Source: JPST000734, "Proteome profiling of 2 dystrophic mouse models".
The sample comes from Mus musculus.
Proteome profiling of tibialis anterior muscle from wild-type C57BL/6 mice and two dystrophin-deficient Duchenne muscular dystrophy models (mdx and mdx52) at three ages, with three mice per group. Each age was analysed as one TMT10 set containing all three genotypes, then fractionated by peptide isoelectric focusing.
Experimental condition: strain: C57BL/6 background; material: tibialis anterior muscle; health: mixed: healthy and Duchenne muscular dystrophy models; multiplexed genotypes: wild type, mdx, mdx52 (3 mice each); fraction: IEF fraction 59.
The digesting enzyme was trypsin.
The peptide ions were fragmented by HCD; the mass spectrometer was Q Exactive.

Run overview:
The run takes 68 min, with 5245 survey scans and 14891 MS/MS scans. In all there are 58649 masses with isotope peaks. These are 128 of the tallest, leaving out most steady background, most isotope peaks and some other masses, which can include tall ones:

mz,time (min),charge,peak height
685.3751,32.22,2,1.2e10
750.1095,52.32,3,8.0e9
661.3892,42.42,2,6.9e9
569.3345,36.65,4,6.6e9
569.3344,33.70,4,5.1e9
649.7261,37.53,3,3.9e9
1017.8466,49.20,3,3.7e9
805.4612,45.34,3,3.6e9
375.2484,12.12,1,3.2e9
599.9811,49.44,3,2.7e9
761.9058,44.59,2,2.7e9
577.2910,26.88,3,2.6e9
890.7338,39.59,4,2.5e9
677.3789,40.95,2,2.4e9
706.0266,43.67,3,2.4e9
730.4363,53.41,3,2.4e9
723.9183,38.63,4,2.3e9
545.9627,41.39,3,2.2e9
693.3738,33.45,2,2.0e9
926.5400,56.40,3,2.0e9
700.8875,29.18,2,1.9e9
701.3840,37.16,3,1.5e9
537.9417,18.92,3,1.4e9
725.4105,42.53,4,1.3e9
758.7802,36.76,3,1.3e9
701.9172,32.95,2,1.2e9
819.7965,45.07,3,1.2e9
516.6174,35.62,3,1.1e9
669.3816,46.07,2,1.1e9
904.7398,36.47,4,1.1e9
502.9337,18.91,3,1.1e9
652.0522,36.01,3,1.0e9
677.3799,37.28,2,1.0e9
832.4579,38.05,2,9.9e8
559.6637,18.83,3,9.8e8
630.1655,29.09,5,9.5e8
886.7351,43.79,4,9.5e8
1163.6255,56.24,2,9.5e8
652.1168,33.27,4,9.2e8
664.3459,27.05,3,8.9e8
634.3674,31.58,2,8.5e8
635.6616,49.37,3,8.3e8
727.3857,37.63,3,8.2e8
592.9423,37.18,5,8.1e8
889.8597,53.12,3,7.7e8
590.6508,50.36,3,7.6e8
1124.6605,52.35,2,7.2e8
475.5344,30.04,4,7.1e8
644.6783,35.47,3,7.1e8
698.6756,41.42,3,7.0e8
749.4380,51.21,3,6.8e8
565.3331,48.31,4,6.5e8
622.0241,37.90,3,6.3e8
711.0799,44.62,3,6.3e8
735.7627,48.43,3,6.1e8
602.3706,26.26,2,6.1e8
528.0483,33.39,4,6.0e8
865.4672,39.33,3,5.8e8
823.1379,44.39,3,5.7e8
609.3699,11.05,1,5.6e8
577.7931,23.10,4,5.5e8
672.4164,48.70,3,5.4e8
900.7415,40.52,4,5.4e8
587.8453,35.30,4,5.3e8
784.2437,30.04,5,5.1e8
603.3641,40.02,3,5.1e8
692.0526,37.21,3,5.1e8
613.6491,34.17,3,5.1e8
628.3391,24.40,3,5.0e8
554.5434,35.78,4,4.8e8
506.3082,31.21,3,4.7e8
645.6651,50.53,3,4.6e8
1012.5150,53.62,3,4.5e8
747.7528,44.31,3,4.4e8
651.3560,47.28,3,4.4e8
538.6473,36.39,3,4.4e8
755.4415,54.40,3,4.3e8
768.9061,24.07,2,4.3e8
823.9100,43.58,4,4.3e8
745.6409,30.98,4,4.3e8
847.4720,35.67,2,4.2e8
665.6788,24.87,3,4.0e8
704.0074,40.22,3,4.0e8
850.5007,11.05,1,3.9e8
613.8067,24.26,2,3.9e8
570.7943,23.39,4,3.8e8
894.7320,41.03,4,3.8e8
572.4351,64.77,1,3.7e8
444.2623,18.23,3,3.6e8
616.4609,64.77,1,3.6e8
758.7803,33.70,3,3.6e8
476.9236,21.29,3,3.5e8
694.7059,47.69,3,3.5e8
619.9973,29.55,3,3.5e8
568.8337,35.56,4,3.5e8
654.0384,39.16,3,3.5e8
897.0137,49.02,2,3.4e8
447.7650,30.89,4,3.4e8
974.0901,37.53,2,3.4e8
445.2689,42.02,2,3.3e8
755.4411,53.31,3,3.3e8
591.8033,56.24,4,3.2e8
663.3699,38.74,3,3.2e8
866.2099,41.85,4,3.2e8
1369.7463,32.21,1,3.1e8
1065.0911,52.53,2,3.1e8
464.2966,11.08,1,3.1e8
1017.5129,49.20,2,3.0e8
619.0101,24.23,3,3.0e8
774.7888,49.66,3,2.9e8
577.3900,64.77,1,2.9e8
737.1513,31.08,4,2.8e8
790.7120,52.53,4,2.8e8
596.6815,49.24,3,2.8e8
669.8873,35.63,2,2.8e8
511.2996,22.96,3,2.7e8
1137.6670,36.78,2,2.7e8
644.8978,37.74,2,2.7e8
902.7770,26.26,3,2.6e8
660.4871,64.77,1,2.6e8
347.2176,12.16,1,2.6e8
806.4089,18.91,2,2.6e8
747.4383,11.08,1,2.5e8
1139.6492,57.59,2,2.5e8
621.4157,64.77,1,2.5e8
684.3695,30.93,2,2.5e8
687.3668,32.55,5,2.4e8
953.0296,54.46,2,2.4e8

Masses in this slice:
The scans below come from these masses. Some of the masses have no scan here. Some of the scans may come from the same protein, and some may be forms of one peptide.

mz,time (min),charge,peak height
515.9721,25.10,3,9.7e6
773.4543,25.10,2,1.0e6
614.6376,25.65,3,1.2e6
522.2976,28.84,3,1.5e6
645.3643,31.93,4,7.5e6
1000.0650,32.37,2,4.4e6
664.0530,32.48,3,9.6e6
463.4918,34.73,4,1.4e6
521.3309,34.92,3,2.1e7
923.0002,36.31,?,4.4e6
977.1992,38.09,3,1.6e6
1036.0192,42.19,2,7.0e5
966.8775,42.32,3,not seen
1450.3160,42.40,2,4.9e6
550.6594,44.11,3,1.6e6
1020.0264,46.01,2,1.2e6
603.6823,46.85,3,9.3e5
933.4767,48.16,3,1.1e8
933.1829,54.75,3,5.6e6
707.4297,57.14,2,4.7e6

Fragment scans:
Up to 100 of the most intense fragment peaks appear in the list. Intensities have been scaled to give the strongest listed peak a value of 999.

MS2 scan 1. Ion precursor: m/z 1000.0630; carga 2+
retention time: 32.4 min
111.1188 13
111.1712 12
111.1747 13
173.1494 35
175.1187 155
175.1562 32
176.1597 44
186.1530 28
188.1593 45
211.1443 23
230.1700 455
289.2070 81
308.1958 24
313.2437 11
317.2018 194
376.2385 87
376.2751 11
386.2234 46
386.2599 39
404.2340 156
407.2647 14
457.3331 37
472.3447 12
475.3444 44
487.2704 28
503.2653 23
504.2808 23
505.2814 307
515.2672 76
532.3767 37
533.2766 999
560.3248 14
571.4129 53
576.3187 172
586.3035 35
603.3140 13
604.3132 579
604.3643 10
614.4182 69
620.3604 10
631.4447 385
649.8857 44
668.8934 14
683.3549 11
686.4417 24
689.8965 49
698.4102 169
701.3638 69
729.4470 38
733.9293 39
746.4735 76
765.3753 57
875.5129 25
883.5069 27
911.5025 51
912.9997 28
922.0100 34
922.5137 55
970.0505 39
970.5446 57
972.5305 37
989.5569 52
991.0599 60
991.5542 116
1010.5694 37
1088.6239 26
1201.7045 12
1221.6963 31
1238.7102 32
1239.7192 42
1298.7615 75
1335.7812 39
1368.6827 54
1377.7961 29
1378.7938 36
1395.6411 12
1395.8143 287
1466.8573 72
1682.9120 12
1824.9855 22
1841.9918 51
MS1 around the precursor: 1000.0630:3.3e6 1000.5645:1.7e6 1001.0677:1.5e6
Assignment: [TMT6plex]-SSEAPPLVNEDVK[TMT6plex]R [very high, 99%]
Ion assignments:
175.1187: y1
211.1443: internal PL
230.1700: cleaved tag
289.2070: a1
308.1958: internal PPL
317.2018: b1
376.2385: a2
386.2234: b2-H2O
404.2340: b2
407.2647: internal PPLV
457.3331: internal VK[TMT6plex]
505.2814: a3
515.2672: b3-H2O
532.3767: y2
533.2766: b3
576.3187: a4
586.3035: b4-H2O
604.3132: b4
614.4182: y3-NH3
631.4447: y3
649.8857: y9^2
683.3549: b5-H2O
689.8965: y10-NH3^2
698.4102: y10^2
701.3638: b5
729.4470: y4-NH3
733.9293: y11^2
746.4735: y4
875.5129: y5
883.5069: a7
911.5025: b7
912.9997: b13^2
972.5305: y6-NH3
989.5569: y6
991.0599: precursor-H2O^2
991.5542: precursor-NH3^2
1010.5694: b8
1088.6239: y7
1201.7045: y8
1298.7615: y9
1368.6827: b11
1377.7961: y10-H2O
1378.7938: y10-NH3
1395.8143: y10
1466.8573: y11
1682.9120: y13

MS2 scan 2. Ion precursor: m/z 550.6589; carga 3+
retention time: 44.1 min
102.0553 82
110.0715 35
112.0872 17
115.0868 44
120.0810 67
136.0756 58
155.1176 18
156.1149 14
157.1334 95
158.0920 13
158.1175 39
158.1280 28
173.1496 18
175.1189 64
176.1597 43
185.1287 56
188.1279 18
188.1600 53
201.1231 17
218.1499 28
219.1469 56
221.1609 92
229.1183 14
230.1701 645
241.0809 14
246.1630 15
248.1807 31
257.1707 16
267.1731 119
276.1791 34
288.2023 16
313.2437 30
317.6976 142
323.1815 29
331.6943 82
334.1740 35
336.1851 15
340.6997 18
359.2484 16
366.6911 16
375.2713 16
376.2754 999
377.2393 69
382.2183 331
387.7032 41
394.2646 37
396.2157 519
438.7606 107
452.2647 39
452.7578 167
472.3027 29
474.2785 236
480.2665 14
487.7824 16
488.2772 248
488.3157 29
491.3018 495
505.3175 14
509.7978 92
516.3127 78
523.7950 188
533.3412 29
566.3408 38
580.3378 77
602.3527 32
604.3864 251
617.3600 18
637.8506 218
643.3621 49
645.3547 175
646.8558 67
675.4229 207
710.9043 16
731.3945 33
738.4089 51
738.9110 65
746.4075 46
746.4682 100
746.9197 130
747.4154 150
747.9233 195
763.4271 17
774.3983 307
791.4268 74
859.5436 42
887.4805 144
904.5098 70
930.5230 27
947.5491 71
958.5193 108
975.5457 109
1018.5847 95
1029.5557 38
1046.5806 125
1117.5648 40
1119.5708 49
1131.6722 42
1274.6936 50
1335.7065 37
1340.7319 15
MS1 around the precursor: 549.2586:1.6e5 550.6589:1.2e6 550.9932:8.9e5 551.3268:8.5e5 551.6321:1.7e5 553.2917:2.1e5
Assignment: [TMT6plex]-FREELAALDK[TMT6plex] [very high, 99%]
Ion assignments:
102.0553: Imm-E
112.0872: Imm-R-NH3
120.0810: Imm-F
157.1334: internal LA-CO
185.1287: internal LA
201.1231: internal LD-CO
229.1183: internal LD
230.1701: cleaved tag
267.1731: b2^2
323.1815: b3-NH3^2
331.6943: b3^2
359.2484: y1-NH3
376.2754: y1
377.2393: b1
387.7032: b4-NH3^2
396.2157: b4^2
452.7578: b5^2
474.2785: y2-NH3
488.2772: b6^2
491.3018: y2
516.3127: b2-NH3
523.7950: b7^2
533.3412: b2
580.3378: b8^2
604.3864: y3
637.8506: b9^2
645.3547: b3-NH3
675.4229: y4
763.4271: a4
774.3983: b4-NH3
791.4268: b4
859.5436: y6
887.4805: b5-NH3
904.5098: b5
947.5491: a6
958.5193: b6-NH3
975.5457: b6
1018.5847: a7
1029.5557: b7-NH3
1046.5806: b7
1274.6936: b9

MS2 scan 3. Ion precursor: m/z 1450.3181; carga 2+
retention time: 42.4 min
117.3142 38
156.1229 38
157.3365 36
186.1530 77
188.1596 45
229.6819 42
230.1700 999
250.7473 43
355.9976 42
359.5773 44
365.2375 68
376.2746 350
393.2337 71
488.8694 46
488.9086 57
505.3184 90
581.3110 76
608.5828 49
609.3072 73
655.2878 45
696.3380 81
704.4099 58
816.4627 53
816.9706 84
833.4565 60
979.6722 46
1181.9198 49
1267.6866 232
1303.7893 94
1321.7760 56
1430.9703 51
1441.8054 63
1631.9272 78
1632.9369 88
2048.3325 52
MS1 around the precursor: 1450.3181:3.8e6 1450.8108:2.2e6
Assignment: [TMT6plex]-YSESVK[TMT6plex]DAQEK[TMT6plex]LEQAEK[TMT6plex] picked at isotope +1 [very high, 99%]
Ion assignments:
230.1700: cleaved tag
365.2375: a1
376.2746: y1
393.2337: b1
505.3184: y2
581.3110: a3
609.3072: b3
696.3380: b4
704.4099: y4
816.4627: y10^2
816.9706: y10^2 M+1
833.4565: y5
1267.6866: b7
1303.7893: y7
1631.9272: y10
1632.9369: y10 M+1

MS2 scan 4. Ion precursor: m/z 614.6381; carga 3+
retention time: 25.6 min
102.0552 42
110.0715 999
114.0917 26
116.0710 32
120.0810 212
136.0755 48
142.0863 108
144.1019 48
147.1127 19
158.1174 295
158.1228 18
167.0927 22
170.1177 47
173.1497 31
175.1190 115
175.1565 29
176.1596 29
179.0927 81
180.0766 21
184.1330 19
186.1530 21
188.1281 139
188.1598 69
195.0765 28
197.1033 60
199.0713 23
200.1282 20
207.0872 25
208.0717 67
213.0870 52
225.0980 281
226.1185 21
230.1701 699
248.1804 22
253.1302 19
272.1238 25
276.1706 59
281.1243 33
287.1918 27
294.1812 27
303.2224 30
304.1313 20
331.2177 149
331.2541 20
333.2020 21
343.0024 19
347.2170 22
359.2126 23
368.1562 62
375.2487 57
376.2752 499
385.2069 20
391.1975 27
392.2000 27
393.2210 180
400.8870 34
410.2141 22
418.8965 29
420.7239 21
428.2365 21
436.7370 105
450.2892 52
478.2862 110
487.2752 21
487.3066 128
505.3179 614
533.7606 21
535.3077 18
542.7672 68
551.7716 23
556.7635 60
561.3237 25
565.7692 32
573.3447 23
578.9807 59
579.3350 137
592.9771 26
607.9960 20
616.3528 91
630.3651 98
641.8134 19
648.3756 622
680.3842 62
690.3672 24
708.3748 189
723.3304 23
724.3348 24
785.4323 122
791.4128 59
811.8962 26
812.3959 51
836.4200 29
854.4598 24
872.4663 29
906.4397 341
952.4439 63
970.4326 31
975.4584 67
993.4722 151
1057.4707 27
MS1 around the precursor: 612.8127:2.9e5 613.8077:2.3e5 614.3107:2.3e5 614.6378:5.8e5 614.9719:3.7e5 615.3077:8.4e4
Assignment: [TMT6plex]-TFTEM[Oxidation]DSHE[Methyl]EK[TMT6plex] [high, 90%]
Ion assignments:
102.0552: Imm-E
110.0715: Imm-H
120.0810: Imm-F
197.1033: internal SH-CO
207.0872: internal SH-H2O
225.0980: internal SH
230.1701: cleaved tag
253.1302: internal HE[Methyl]-CO
281.1243: internal HE[Methyl]
303.2224: a1
331.2177: b1
368.1562: internal SHE[Methyl]
376.2752: y1
393.2210: y4^2
436.7370: y5^2
450.2892: a2
478.2862: b2
487.3066: y2-H2O
505.3179: y2
561.3237: b3-H2O
579.3350: b3
630.3651: y3-H2O
648.3756: y3
680.3842: a4
690.3672: b4-H2O
708.3748: b4
785.4323: y4
791.4128: b5-CH4SO
854.4598: y5-H2O
872.4663: y5
906.4397: b6-CH4SO
970.4326: b6
993.4722: b7-CH4SO
1057.4707: b7

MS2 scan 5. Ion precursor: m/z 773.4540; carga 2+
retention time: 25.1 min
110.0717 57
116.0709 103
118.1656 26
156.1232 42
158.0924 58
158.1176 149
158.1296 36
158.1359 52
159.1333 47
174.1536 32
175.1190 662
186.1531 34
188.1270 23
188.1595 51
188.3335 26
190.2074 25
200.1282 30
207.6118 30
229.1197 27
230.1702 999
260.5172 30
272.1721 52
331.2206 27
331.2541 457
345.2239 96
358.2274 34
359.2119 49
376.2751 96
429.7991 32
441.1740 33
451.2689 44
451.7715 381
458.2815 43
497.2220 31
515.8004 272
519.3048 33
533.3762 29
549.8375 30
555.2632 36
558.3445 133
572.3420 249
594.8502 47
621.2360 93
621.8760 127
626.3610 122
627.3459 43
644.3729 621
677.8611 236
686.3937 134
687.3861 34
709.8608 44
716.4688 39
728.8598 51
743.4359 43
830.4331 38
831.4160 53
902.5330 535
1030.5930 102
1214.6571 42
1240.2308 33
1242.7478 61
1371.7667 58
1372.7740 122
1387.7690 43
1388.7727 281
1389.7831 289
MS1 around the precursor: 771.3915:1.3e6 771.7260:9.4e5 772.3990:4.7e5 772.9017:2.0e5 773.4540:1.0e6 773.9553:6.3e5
Assignment: [TMT6plex]-EK[TMT6plex]ADQLVER [very high, 99%]
Ion assignments:
158.0924: y1-NH3
175.1190: y1
229.1197: internal VE
230.1702: cleaved tag
331.2206: a1
359.2119: b1
451.7715: b4^2
515.8004: b5^2
572.3420: b6^2
621.8760: b7^2
626.3610: y5-H2O
627.3459: y5-NH3
644.3729: y5
686.3937: b8^2
716.4688: b2
830.4331: y7
902.5330: b4
1030.5930: b5
1242.7478: b7

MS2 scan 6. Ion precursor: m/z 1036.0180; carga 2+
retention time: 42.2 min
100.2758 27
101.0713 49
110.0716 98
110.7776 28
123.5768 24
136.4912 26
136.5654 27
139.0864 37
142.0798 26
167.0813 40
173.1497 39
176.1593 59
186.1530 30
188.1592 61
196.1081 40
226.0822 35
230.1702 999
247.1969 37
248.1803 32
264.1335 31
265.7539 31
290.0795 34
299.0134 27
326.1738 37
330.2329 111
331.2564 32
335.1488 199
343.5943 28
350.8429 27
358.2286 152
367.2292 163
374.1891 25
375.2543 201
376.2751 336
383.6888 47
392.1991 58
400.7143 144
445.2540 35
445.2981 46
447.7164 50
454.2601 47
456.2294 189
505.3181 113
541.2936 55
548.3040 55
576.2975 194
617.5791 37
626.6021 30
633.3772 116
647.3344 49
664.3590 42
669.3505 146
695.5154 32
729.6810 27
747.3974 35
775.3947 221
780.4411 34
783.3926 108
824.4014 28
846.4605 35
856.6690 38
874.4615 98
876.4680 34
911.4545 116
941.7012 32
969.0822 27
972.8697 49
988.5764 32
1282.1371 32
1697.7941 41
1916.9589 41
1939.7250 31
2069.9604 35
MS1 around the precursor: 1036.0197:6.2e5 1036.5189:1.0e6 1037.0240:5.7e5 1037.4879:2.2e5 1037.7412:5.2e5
Assignment: [TMT6plex]-QW[Dioxidation]AQVC[Carbamidomethyl]EQFQEK[TMT6plex] [high, 90%]
Ion assignments:
101.0713: Imm-Q
230.1702: cleaved tag
330.2329: a1
358.2286: b1
376.2751: y1
505.3181: y2
548.3040: a2
576.2975: b2
633.3772: y3
647.3344: b3
747.3974: a4
775.3947: b4
780.4411: y4
874.4615: b5

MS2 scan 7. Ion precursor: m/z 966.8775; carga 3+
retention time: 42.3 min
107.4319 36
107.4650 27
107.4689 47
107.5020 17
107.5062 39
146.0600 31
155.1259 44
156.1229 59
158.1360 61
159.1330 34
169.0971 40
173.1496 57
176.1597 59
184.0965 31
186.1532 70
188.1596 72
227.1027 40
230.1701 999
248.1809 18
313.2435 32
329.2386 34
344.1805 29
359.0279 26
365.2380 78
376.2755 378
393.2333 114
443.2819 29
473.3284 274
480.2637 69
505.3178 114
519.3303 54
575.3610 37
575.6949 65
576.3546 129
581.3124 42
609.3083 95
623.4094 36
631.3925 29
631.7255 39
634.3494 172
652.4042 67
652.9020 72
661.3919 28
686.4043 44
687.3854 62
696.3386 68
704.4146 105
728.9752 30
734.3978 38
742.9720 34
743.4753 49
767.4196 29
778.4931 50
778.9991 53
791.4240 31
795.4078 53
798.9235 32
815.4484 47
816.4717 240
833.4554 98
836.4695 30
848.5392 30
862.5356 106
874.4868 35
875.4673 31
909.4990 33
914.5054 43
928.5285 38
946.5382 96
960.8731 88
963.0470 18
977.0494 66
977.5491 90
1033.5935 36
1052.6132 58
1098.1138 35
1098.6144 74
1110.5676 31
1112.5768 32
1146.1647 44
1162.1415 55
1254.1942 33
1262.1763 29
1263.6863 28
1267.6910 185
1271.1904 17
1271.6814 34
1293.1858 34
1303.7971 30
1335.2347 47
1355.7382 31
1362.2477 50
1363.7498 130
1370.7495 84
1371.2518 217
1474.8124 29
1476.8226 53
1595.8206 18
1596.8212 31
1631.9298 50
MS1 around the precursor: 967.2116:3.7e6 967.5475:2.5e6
Assignment: [TMT6plex]-YSESVK[TMT6plex]DAQEK[TMT6plex]LEQAEK[TMT6plex] [very high, 99%]
Ion assignments:
230.1701: cleaved tag
365.2380: a1
376.2755: y1
393.2333: b1
480.2637: b2
505.3178: y2
576.3546: y3
581.3124: a3
609.3083: b3
634.3494: b7^2
652.4042: y7^2
652.9020: y7^2 M+1
686.4043: y4-H2O
687.3854: y4-NH3
696.3386: b4
704.4146: y4
795.4078: b5
815.4484: y5-H2O
816.4717: y10^2
833.4554: y5
928.5285: y6-H2O
946.5382: y6
960.8731: precursor-H2O^3
977.0494: b11^2
977.5491: b11^2 M+1
1033.5935: b12^2
1052.6132: y12^2
1098.1138: b13^2
1098.6144: b13^2 M+1
1162.1415: b14^2
1262.1763: b16^2
1267.6910: b7
1303.7971: y7
1595.8206: b10
1596.8212: b10 M+1
1631.9298: y10

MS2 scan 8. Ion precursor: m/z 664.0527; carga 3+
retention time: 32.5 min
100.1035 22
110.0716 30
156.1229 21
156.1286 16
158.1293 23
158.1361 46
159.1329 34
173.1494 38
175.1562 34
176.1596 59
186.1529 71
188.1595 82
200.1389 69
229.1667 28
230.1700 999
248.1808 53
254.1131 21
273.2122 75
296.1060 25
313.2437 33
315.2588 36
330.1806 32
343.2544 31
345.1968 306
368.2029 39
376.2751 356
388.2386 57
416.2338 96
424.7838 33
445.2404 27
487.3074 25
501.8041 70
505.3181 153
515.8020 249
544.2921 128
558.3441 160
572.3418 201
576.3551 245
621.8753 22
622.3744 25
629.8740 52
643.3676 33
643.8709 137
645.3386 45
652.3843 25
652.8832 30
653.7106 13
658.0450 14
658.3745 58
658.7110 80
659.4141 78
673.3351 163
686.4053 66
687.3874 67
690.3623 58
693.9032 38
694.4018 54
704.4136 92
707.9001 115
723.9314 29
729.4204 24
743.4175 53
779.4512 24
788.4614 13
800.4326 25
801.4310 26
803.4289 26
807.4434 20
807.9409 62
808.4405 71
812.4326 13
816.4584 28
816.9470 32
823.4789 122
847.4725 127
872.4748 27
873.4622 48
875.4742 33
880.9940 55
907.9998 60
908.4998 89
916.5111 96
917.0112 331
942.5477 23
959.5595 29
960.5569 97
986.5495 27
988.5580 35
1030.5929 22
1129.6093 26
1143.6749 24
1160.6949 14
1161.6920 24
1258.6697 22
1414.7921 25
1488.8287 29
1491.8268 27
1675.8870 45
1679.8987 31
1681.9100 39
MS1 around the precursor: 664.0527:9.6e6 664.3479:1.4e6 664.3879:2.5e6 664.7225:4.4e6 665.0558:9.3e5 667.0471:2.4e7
Compared with scan 7, the neutral mass is about 908.47 Da lighter. Recurring here: that scan's y1, y2, y3 and y4. Moved by the same mass, divided by the ion's charge: scan 7's b13^2 to 643.8709 (b7^2 here), b14^2 to 707.9001 (b8^2 here), b16^2 to 807.9409 (b10^2 here).
Assignment: [TMT6plex]-DAQEK[TMT6plex]LE[Methyl]QAEK[TMT6plex] [high, 90%]
Ion assignments:
230.1700: cleaved tag
345.1968: b1
376.2751: y1
388.2386: a2
416.2338: b2
487.3074: y2-H2O
505.3181: y2
515.8020: b5^2
544.2921: b3
558.3441: y3-H2O
572.3418: b6^2
576.3551: y3
643.8709: b7^2
645.3386: a4
658.0450: precursor-H2O^3
658.3745: precursor-NH3^3
658.7110: precursor-NH3^3 M+1
659.4141: y7^2
673.3351: b4
686.4053: y4-H2O
687.3874: y4-NH3
704.4136: y4
707.9001: b8^2
723.9314: y8^2
743.4175: b9^2
779.4512: y9-NH3^2
807.9409: b10^2
808.4405: b10^2 M+1
823.4789: y10^2
847.4725: y5
942.5477: y6-H2O
960.5569: y6
1030.5929: b5
1143.6749: b6
1414.7921: b8

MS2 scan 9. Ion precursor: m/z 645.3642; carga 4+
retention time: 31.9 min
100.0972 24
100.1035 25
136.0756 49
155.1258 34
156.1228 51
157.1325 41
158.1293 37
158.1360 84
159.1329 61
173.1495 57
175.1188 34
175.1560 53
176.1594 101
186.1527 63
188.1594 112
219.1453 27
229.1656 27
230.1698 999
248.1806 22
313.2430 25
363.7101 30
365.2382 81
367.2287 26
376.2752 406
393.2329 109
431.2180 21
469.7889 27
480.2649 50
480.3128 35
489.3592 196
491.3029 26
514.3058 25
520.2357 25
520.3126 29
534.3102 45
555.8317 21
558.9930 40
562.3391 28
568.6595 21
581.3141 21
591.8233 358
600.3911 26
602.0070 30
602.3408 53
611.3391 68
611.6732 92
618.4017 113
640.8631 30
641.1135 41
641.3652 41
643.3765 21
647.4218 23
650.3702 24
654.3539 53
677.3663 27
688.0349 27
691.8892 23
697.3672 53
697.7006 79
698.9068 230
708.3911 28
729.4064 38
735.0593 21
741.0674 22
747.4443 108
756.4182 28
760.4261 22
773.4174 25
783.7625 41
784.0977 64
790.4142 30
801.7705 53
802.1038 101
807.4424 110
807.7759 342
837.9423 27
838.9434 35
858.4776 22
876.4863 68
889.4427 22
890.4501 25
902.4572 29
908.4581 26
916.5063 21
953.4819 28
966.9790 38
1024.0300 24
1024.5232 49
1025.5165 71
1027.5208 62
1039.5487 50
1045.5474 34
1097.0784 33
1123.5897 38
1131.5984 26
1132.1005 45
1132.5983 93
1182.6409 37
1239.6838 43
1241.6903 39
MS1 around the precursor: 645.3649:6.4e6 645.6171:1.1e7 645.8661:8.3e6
Assignment: [TMT6plex]-YSTK[TMT6plex]EDK[TMT6plex]YEEEIK[TMT6plex] [very high, 99%]
Ion assignments:
136.0756: Imm-Y
230.1698: cleaved tag
365.2382: a1
376.2752: y1
393.2329: b1
469.7889: b4^2
480.2649: b2
489.3592: y2
534.3102: b5^2
581.3141: b3
591.8233: b6^2
600.3911: y3-H2O
611.3391: b9^3
611.6732: b9^3 M+1
618.4017: y3
640.8631: precursor-H2O^4
641.1135: precursor-NH3^4
641.3652: precursor-NH3^4 M+1
650.3702: internal K[TMT6plex]YE
654.3539: b10^3
697.3672: b11^3
697.7006: b11^3 M+1
698.9068: y7^2
729.4064: y12^3
735.0593: b12^3
747.4443: y4
756.4182: y8^2
858.4776: y5-H2O
876.4863: y5
916.5063: b9^2
1039.5487: y6
1045.5474: b11^2
1182.6409: b6

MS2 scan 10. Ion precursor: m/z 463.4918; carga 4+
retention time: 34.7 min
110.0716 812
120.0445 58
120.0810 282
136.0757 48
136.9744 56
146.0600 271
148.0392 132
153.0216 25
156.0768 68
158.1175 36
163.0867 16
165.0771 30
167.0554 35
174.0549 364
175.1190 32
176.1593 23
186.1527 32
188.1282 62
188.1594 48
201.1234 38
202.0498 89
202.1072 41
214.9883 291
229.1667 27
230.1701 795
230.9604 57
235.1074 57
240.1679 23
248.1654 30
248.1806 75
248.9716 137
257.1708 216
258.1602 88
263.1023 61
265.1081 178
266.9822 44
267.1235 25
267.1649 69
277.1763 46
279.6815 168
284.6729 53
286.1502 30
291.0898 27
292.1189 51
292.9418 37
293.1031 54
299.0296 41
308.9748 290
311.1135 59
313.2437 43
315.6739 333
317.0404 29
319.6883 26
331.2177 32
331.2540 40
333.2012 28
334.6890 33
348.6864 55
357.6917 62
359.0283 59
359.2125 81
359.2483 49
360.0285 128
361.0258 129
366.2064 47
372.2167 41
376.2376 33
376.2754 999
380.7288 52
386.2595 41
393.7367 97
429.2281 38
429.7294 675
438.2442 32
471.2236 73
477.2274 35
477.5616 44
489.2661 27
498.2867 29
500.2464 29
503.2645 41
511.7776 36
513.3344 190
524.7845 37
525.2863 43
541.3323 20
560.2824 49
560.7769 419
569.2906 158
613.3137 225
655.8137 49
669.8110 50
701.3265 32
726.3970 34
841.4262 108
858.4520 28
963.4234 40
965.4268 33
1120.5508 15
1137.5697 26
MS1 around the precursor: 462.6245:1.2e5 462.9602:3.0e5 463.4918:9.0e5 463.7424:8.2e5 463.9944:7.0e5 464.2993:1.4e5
Assignment: [TMT6plex]-ERDLDFDW[Dioxidation]HK[TMT6plex] [high, 90%]
Ion assignments:
110.0716: Imm-H
120.0810: Imm-F
230.1701: cleaved tag
235.1074: internal DF-CO
257.1708: y2^2
258.1602: b2^2
263.1023: internal DF
315.6739: b3^2
331.2177: a1
357.6917: y3-NH3^2
359.2125: b1
359.2483: y1-NH3
366.2064: y3^2
372.2167: b4^2
376.2754: y1
429.7294: b5^2
498.2867: b2-NH3
500.2464: internal RDLD
503.2645: b6^2
513.3344: y2
560.7769: b7^2
613.3137: b3-NH3
669.8110: b8^2
726.3970: b4-NH3
841.4262: b5-NH3
858.4520: b5
1120.5508: b7

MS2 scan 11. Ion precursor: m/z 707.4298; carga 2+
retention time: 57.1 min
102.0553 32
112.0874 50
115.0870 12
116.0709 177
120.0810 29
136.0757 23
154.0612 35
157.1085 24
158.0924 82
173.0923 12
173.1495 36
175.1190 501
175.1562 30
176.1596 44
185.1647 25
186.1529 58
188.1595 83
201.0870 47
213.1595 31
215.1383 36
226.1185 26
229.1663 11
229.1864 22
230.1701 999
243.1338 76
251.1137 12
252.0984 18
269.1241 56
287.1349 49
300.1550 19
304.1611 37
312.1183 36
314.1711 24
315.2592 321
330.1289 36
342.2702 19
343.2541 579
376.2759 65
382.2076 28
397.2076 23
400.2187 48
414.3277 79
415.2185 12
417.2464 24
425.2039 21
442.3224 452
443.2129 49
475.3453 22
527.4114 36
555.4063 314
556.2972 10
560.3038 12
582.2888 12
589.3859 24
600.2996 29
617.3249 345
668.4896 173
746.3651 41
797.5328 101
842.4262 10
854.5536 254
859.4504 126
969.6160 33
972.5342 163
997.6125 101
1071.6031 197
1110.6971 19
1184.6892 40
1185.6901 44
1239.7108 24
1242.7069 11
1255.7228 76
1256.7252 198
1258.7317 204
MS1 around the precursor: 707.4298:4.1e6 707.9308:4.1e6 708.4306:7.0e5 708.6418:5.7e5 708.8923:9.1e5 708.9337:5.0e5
Assignment: [TMT6plex]-LVILEGE[Methyl]LER [high, 90%]
Ion assignments:
102.0553: Imm-E
112.0874: Imm-R-NH3
157.1085: y1-H2O
158.0924: y1-NH3
173.0923: internal GE[Methyl]-CO
175.1190: y1
185.1647: internal VI-CO
201.0870: internal GE[Methyl]
213.1595: internal VI
215.1383: internal LE-CO
230.1701: cleaved tag
243.1338: internal LE
287.1349: y2-NH3
300.1550: internal LEG
304.1611: y2
312.1183: internal EGE[Methyl]-H2O
314.1711: internal GE[Methyl]L
315.2592: a1
330.1289: internal EGE[Methyl]
343.2541: b1
400.2187: y3-NH3
414.3277: a2
417.2464: y3
442.3224: b2
443.2129: internal LEGE[Methyl]
527.4114: a3
555.4063: b3
560.3038: y4
600.2996: y5-NH3
617.3249: y5
668.4896: b4
746.3651: y6
797.5328: b5
842.4262: y7-NH3
854.5536: b6
859.4504: y7
969.6160: a7
972.5342: y8
997.6125: b7
1071.6031: y9
1110.6971: b8

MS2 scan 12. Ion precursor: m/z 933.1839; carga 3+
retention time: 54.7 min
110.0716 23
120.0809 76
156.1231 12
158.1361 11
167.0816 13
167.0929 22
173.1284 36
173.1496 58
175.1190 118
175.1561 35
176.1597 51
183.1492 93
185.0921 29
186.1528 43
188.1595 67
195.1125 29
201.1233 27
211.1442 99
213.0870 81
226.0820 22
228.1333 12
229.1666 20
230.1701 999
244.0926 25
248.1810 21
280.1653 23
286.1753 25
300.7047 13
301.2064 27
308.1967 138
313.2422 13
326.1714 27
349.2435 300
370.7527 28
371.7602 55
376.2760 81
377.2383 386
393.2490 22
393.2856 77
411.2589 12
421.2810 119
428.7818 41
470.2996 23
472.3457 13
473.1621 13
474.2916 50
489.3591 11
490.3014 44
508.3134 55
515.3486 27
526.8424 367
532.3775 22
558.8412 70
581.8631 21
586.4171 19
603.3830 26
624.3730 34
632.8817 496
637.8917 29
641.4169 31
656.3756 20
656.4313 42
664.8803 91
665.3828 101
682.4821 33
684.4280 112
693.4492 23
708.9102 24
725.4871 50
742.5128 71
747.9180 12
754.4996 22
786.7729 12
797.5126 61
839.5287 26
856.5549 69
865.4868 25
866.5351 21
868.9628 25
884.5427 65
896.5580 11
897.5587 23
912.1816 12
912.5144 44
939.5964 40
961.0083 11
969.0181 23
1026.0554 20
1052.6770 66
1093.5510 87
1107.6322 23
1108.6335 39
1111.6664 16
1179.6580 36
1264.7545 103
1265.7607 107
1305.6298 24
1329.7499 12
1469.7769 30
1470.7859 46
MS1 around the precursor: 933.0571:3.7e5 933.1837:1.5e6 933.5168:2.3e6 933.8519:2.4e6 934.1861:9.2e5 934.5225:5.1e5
Assignment: [TMT6plex]-FPPLISINENDPDLM[Oxidation]NPIK[TMT6plex]R [very high, 99%]
Ion assignments:
120.0809: Imm-F
175.1190: y1
230.1701: cleaved tag
308.1967: internal PPL
326.1714: internal PDL
349.2435: a1
371.7602: y4^2
377.2383: b1
411.2589: internal PLIS
421.2810: internal PPLI
428.7818: y5^2
473.1621: internal NEND
474.2916: b2
508.3134: internal PPLIS
515.3486: y2-NH3
526.8424: y7-CH4SO^2
532.3775: y2
558.8412: y7^2
632.8817: y9-CH4SO^2
656.4313: a4
664.8803: y9^2
665.3828: y9^2 M+1
684.4280: b4
725.4871: y4-NH3
742.5128: y4
797.5126: b5
839.5287: y5-NH3
856.5549: y5
866.5351: b6-H2O
884.5427: b6
939.5964: y6-CH4SO
1052.6770: y7-CH4SO
1111.6664: b8
1264.7545: y9-CH4SO
1265.7607: y9-CH4SO M+1
1469.7769: b11
1470.7859: b11 M+1

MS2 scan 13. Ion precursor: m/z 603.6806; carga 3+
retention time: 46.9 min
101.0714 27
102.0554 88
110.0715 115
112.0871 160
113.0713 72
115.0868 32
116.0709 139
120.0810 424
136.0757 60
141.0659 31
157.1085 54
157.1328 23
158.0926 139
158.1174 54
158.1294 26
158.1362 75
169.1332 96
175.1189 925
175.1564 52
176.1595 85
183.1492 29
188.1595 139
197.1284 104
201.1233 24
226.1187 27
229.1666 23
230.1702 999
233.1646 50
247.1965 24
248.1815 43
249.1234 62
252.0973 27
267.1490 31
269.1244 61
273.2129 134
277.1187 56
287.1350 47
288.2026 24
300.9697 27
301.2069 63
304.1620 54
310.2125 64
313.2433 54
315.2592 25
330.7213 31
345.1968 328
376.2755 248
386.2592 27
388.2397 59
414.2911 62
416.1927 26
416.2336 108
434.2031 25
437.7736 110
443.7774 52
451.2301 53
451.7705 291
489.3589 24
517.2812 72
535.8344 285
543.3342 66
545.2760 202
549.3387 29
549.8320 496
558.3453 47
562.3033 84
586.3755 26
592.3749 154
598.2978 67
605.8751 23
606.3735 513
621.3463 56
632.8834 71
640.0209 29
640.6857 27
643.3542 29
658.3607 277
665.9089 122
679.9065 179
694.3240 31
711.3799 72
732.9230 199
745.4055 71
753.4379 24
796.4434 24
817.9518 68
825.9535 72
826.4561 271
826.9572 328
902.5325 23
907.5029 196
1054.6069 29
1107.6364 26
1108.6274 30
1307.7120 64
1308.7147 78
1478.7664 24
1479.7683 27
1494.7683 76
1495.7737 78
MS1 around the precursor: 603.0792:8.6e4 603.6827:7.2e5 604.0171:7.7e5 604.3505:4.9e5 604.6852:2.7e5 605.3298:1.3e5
Assignment: [TMT6plex]-DAEK[TMT6plex]PVLFFER [very high, 99%]
Ion assignments:
102.0554: Imm-E
112.0871: Imm-R-NH3
120.0810: Imm-F
157.1085: y1-H2O
158.0926: y1-NH3
169.1332: internal PV-CO
175.1189: y1
197.1284: internal PV
226.1187: y3^2
230.1702: cleaved tag
249.1234: internal FE-CO
277.1187: internal FE
287.1350: y2-NH3
304.1620: y2
310.2125: internal PVL
345.1968: b1
388.2397: a2
416.2336: b2
434.2031: y3-NH3
451.2301: y3
451.7705: b4^2
517.2812: a3
545.2760: b3
549.8320: b6^2
558.3453: internal AEK[TMT6plex]
598.2978: y4
606.3735: b7^2
632.8834: y8^2
679.9065: b8^2
711.3799: y5
732.9230: y10^2
753.4379: b9^2
902.5325: b4
907.5029: y7

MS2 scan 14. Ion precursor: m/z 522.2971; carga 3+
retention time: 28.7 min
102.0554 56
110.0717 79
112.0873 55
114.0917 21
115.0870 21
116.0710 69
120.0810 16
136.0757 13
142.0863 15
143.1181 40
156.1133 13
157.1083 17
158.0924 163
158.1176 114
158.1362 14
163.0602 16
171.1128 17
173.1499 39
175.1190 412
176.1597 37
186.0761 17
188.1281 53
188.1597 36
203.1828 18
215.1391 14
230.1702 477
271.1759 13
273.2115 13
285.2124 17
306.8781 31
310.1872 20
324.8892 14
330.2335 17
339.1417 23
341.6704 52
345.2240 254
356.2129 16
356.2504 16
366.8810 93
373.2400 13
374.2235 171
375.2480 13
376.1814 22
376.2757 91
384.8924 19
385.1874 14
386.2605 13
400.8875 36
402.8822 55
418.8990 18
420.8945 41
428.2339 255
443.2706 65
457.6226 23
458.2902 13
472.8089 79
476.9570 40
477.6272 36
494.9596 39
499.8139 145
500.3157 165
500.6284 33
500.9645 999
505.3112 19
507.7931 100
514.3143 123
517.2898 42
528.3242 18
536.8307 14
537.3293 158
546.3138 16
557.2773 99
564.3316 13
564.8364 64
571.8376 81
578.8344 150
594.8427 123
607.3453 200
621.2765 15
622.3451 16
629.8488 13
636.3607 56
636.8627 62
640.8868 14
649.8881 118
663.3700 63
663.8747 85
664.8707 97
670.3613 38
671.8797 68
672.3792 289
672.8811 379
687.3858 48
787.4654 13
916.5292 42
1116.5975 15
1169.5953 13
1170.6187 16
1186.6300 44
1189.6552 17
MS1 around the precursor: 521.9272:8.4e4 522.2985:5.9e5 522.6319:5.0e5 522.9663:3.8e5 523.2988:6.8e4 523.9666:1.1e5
Assignment: [TMT6plex]-M[Oxidation]DELK[TMT6plex]EGLR [very high, 99%]
Ion assignments:
102.0554: Imm-E
112.0873: Imm-R-NH3
157.1083: y1-H2O
158.0924: y1-NH3
175.1190: y1
230.1702: cleaved tag
271.1759: y2-NH3
345.2240: y3
428.2339: b2-CH4SO
472.8089: y6^2
500.9645: precursor-CH4SO^3
528.3242: y7-H2O^2
537.3293: y7^2
546.3138: b5^2
557.2773: b3-CH4SO
594.8427: y8^2
621.2765: b3
670.3613: b4-CH4SO

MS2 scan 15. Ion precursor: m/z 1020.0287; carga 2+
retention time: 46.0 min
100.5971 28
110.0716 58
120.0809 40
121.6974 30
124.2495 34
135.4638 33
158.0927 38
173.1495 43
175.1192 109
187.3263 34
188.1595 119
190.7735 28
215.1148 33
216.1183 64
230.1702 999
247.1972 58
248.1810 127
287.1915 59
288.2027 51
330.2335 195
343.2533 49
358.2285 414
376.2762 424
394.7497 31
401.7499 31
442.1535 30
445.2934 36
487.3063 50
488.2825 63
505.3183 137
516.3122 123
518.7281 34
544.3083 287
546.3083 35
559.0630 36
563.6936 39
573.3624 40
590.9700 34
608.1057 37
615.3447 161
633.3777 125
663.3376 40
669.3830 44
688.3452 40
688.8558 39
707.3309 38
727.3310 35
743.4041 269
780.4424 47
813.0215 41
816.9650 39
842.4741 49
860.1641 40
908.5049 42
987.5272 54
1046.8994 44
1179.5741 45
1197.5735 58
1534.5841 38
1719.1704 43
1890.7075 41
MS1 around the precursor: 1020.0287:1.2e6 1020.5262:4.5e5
Against scan 6, the neutral mass is about 31.98 Da lighter. Recurring here: scan 6's b1, y1, y2, y3 and y4. Shifted by that mass: scan 6's b2 to 544.3083, b3 to 615.3447, b4 to 743.4041, b5 to 842.4741.
Assignment: [TMT6plex]-QWAQVC[Carbamidomethyl]EQFQEK[TMT6plex] [very high, 99%]
Ion assignments:
120.0809: Imm-F
230.1702: cleaved tag
330.2335: a1
358.2285: b1
376.2762: y1
487.3063: y2-H2O
505.3183: y2
516.3122: a2
544.3083: b2
615.3447: b3
633.3777: y3
743.4041: b4
780.4424: y4
842.4741: b5
908.5049: y5
1179.5741: y7-H2O
1197.5735: y7

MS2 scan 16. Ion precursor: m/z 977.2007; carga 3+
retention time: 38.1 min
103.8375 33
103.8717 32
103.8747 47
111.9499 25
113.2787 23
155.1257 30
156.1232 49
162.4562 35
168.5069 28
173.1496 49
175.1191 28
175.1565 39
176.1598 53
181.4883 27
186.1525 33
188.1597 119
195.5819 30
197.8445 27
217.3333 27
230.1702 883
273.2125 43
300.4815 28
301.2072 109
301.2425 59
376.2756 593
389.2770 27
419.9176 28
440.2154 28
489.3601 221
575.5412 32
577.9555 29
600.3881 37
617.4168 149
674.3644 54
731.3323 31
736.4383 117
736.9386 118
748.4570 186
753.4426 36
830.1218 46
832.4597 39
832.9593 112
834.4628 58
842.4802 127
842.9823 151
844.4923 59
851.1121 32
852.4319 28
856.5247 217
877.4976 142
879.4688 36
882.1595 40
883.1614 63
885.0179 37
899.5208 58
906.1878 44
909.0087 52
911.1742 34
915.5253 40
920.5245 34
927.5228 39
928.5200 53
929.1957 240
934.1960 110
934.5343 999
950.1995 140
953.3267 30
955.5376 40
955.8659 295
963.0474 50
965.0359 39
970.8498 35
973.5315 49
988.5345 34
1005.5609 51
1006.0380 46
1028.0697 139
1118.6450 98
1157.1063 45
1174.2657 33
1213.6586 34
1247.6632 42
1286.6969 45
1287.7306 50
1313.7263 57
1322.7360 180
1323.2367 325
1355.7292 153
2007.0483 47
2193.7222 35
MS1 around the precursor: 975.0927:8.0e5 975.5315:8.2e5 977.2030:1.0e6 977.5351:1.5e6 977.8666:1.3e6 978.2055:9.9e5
Assignment: [TMT6plex]-AM[Oxidation]K[TMT6plex]DEEK[TMT6plex]M[Oxidation]ELQEMQLK[TMT6plex] [very high, 99%]
Ion assignments:
230.1702: cleaved tag
273.2125: a1
301.2072: b1
376.2756: y1
489.3601: y2
600.3881: y3-NH3
617.4168: y3
748.4570: y4
832.9593: b8-H2O^2
856.5247: b4-CH4SO
877.4976: y5
920.5245: b4
955.8659: precursor-CH4SO^3
988.5345: y6-NH3
1005.5609: y6
1118.6450: y7
1157.1063: b13^2

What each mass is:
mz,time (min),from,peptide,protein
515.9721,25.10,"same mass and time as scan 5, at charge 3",[TMT6plex]-EK[TMT6plex]ADQLVER,Dst
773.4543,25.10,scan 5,[TMT6plex]-EK[TMT6plex]ADQLVER,Dst
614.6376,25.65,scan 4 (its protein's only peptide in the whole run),[TMT6plex]-TFTEM[Oxidation]DSHE[Methyl]EK[TMT6plex],Arcn1 (rests on one peptide)
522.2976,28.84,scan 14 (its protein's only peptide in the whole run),[TMT6plex]-M[Oxidation]DELK[TMT6plex]EGLR,Lrrfip2 (rests on one peptide)
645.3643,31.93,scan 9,[TMT6plex]-YSTK[TMT6plex]EDK[TMT6plex]YEEEIK[TMT6plex],Tpm2
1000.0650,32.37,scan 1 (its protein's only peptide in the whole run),[TMT6plex]-SSEAPPLVNEDVK[TMT6plex]R,Rpn1 (rests on one peptide)
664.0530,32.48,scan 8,[TMT6plex]-DAQEK[TMT6plex]LE[Methyl]QAEK[TMT6plex],Tpm2
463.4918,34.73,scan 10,[TMT6plex]-ERDLDFDW[Dioxidation]HK[TMT6plex],Dst
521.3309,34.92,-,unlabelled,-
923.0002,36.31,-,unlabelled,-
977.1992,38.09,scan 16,[TMT6plex]-AM[Oxidation]K[TMT6plex]DEEK[TMT6plex]M[Oxidation]ELQEMQLK[TMT6plex],Tpm2
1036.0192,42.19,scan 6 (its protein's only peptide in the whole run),[TMT6plex]-QW[Dioxidation]AQVC[Carbamidomethyl]EQFQEK[TMT6plex],Dnajc28 (rests on one peptide)
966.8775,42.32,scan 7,[TMT6plex]-YSESVK[TMT6plex]DAQEK[TMT6plex]LEQAEK[TMT6plex],Tpm2
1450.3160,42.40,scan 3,[TMT6plex]-YSESVK[TMT6plex]DAQEK[TMT6plex]LEQAEK[TMT6plex] picked at isotope +1,Tpm2
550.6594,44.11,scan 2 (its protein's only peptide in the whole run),[TMT6plex]-FREELAALDK[TMT6plex],Alox15 (rests on one peptide)
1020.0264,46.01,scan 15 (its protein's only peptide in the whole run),[TMT6plex]-QWAQVC[Carbamidomethyl]EQFQEK[TMT6plex],Dnajc28 (rests on one peptide)
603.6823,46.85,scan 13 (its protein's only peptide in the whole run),[TMT6plex]-DAEK[TMT6plex]PVLFFER,Dck (rests on one peptide)
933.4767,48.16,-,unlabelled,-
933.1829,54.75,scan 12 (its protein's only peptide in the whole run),[TMT6plex]-FPPLISINENDPDLM[Oxidation]NPIK[TMT6plex]R,Mtnd5 (rests on one peptide)
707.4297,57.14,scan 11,[TMT6plex]-LVILEGE[Methyl]LER,Tpm2

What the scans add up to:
- Scans 3, 7, 8, 9, 11 and 16: 5 peptides of Tropomyosin beta chain (Tpm2, P58774). These scans cover residues 60-76, 134-149, 169-178 and 214-226 of its 284 residues.
- Scans 5 and 10: 2 peptides of Dystonin (Dst, Q91ZU6). These scans cover residues 1251-1269 of its 7393 residues.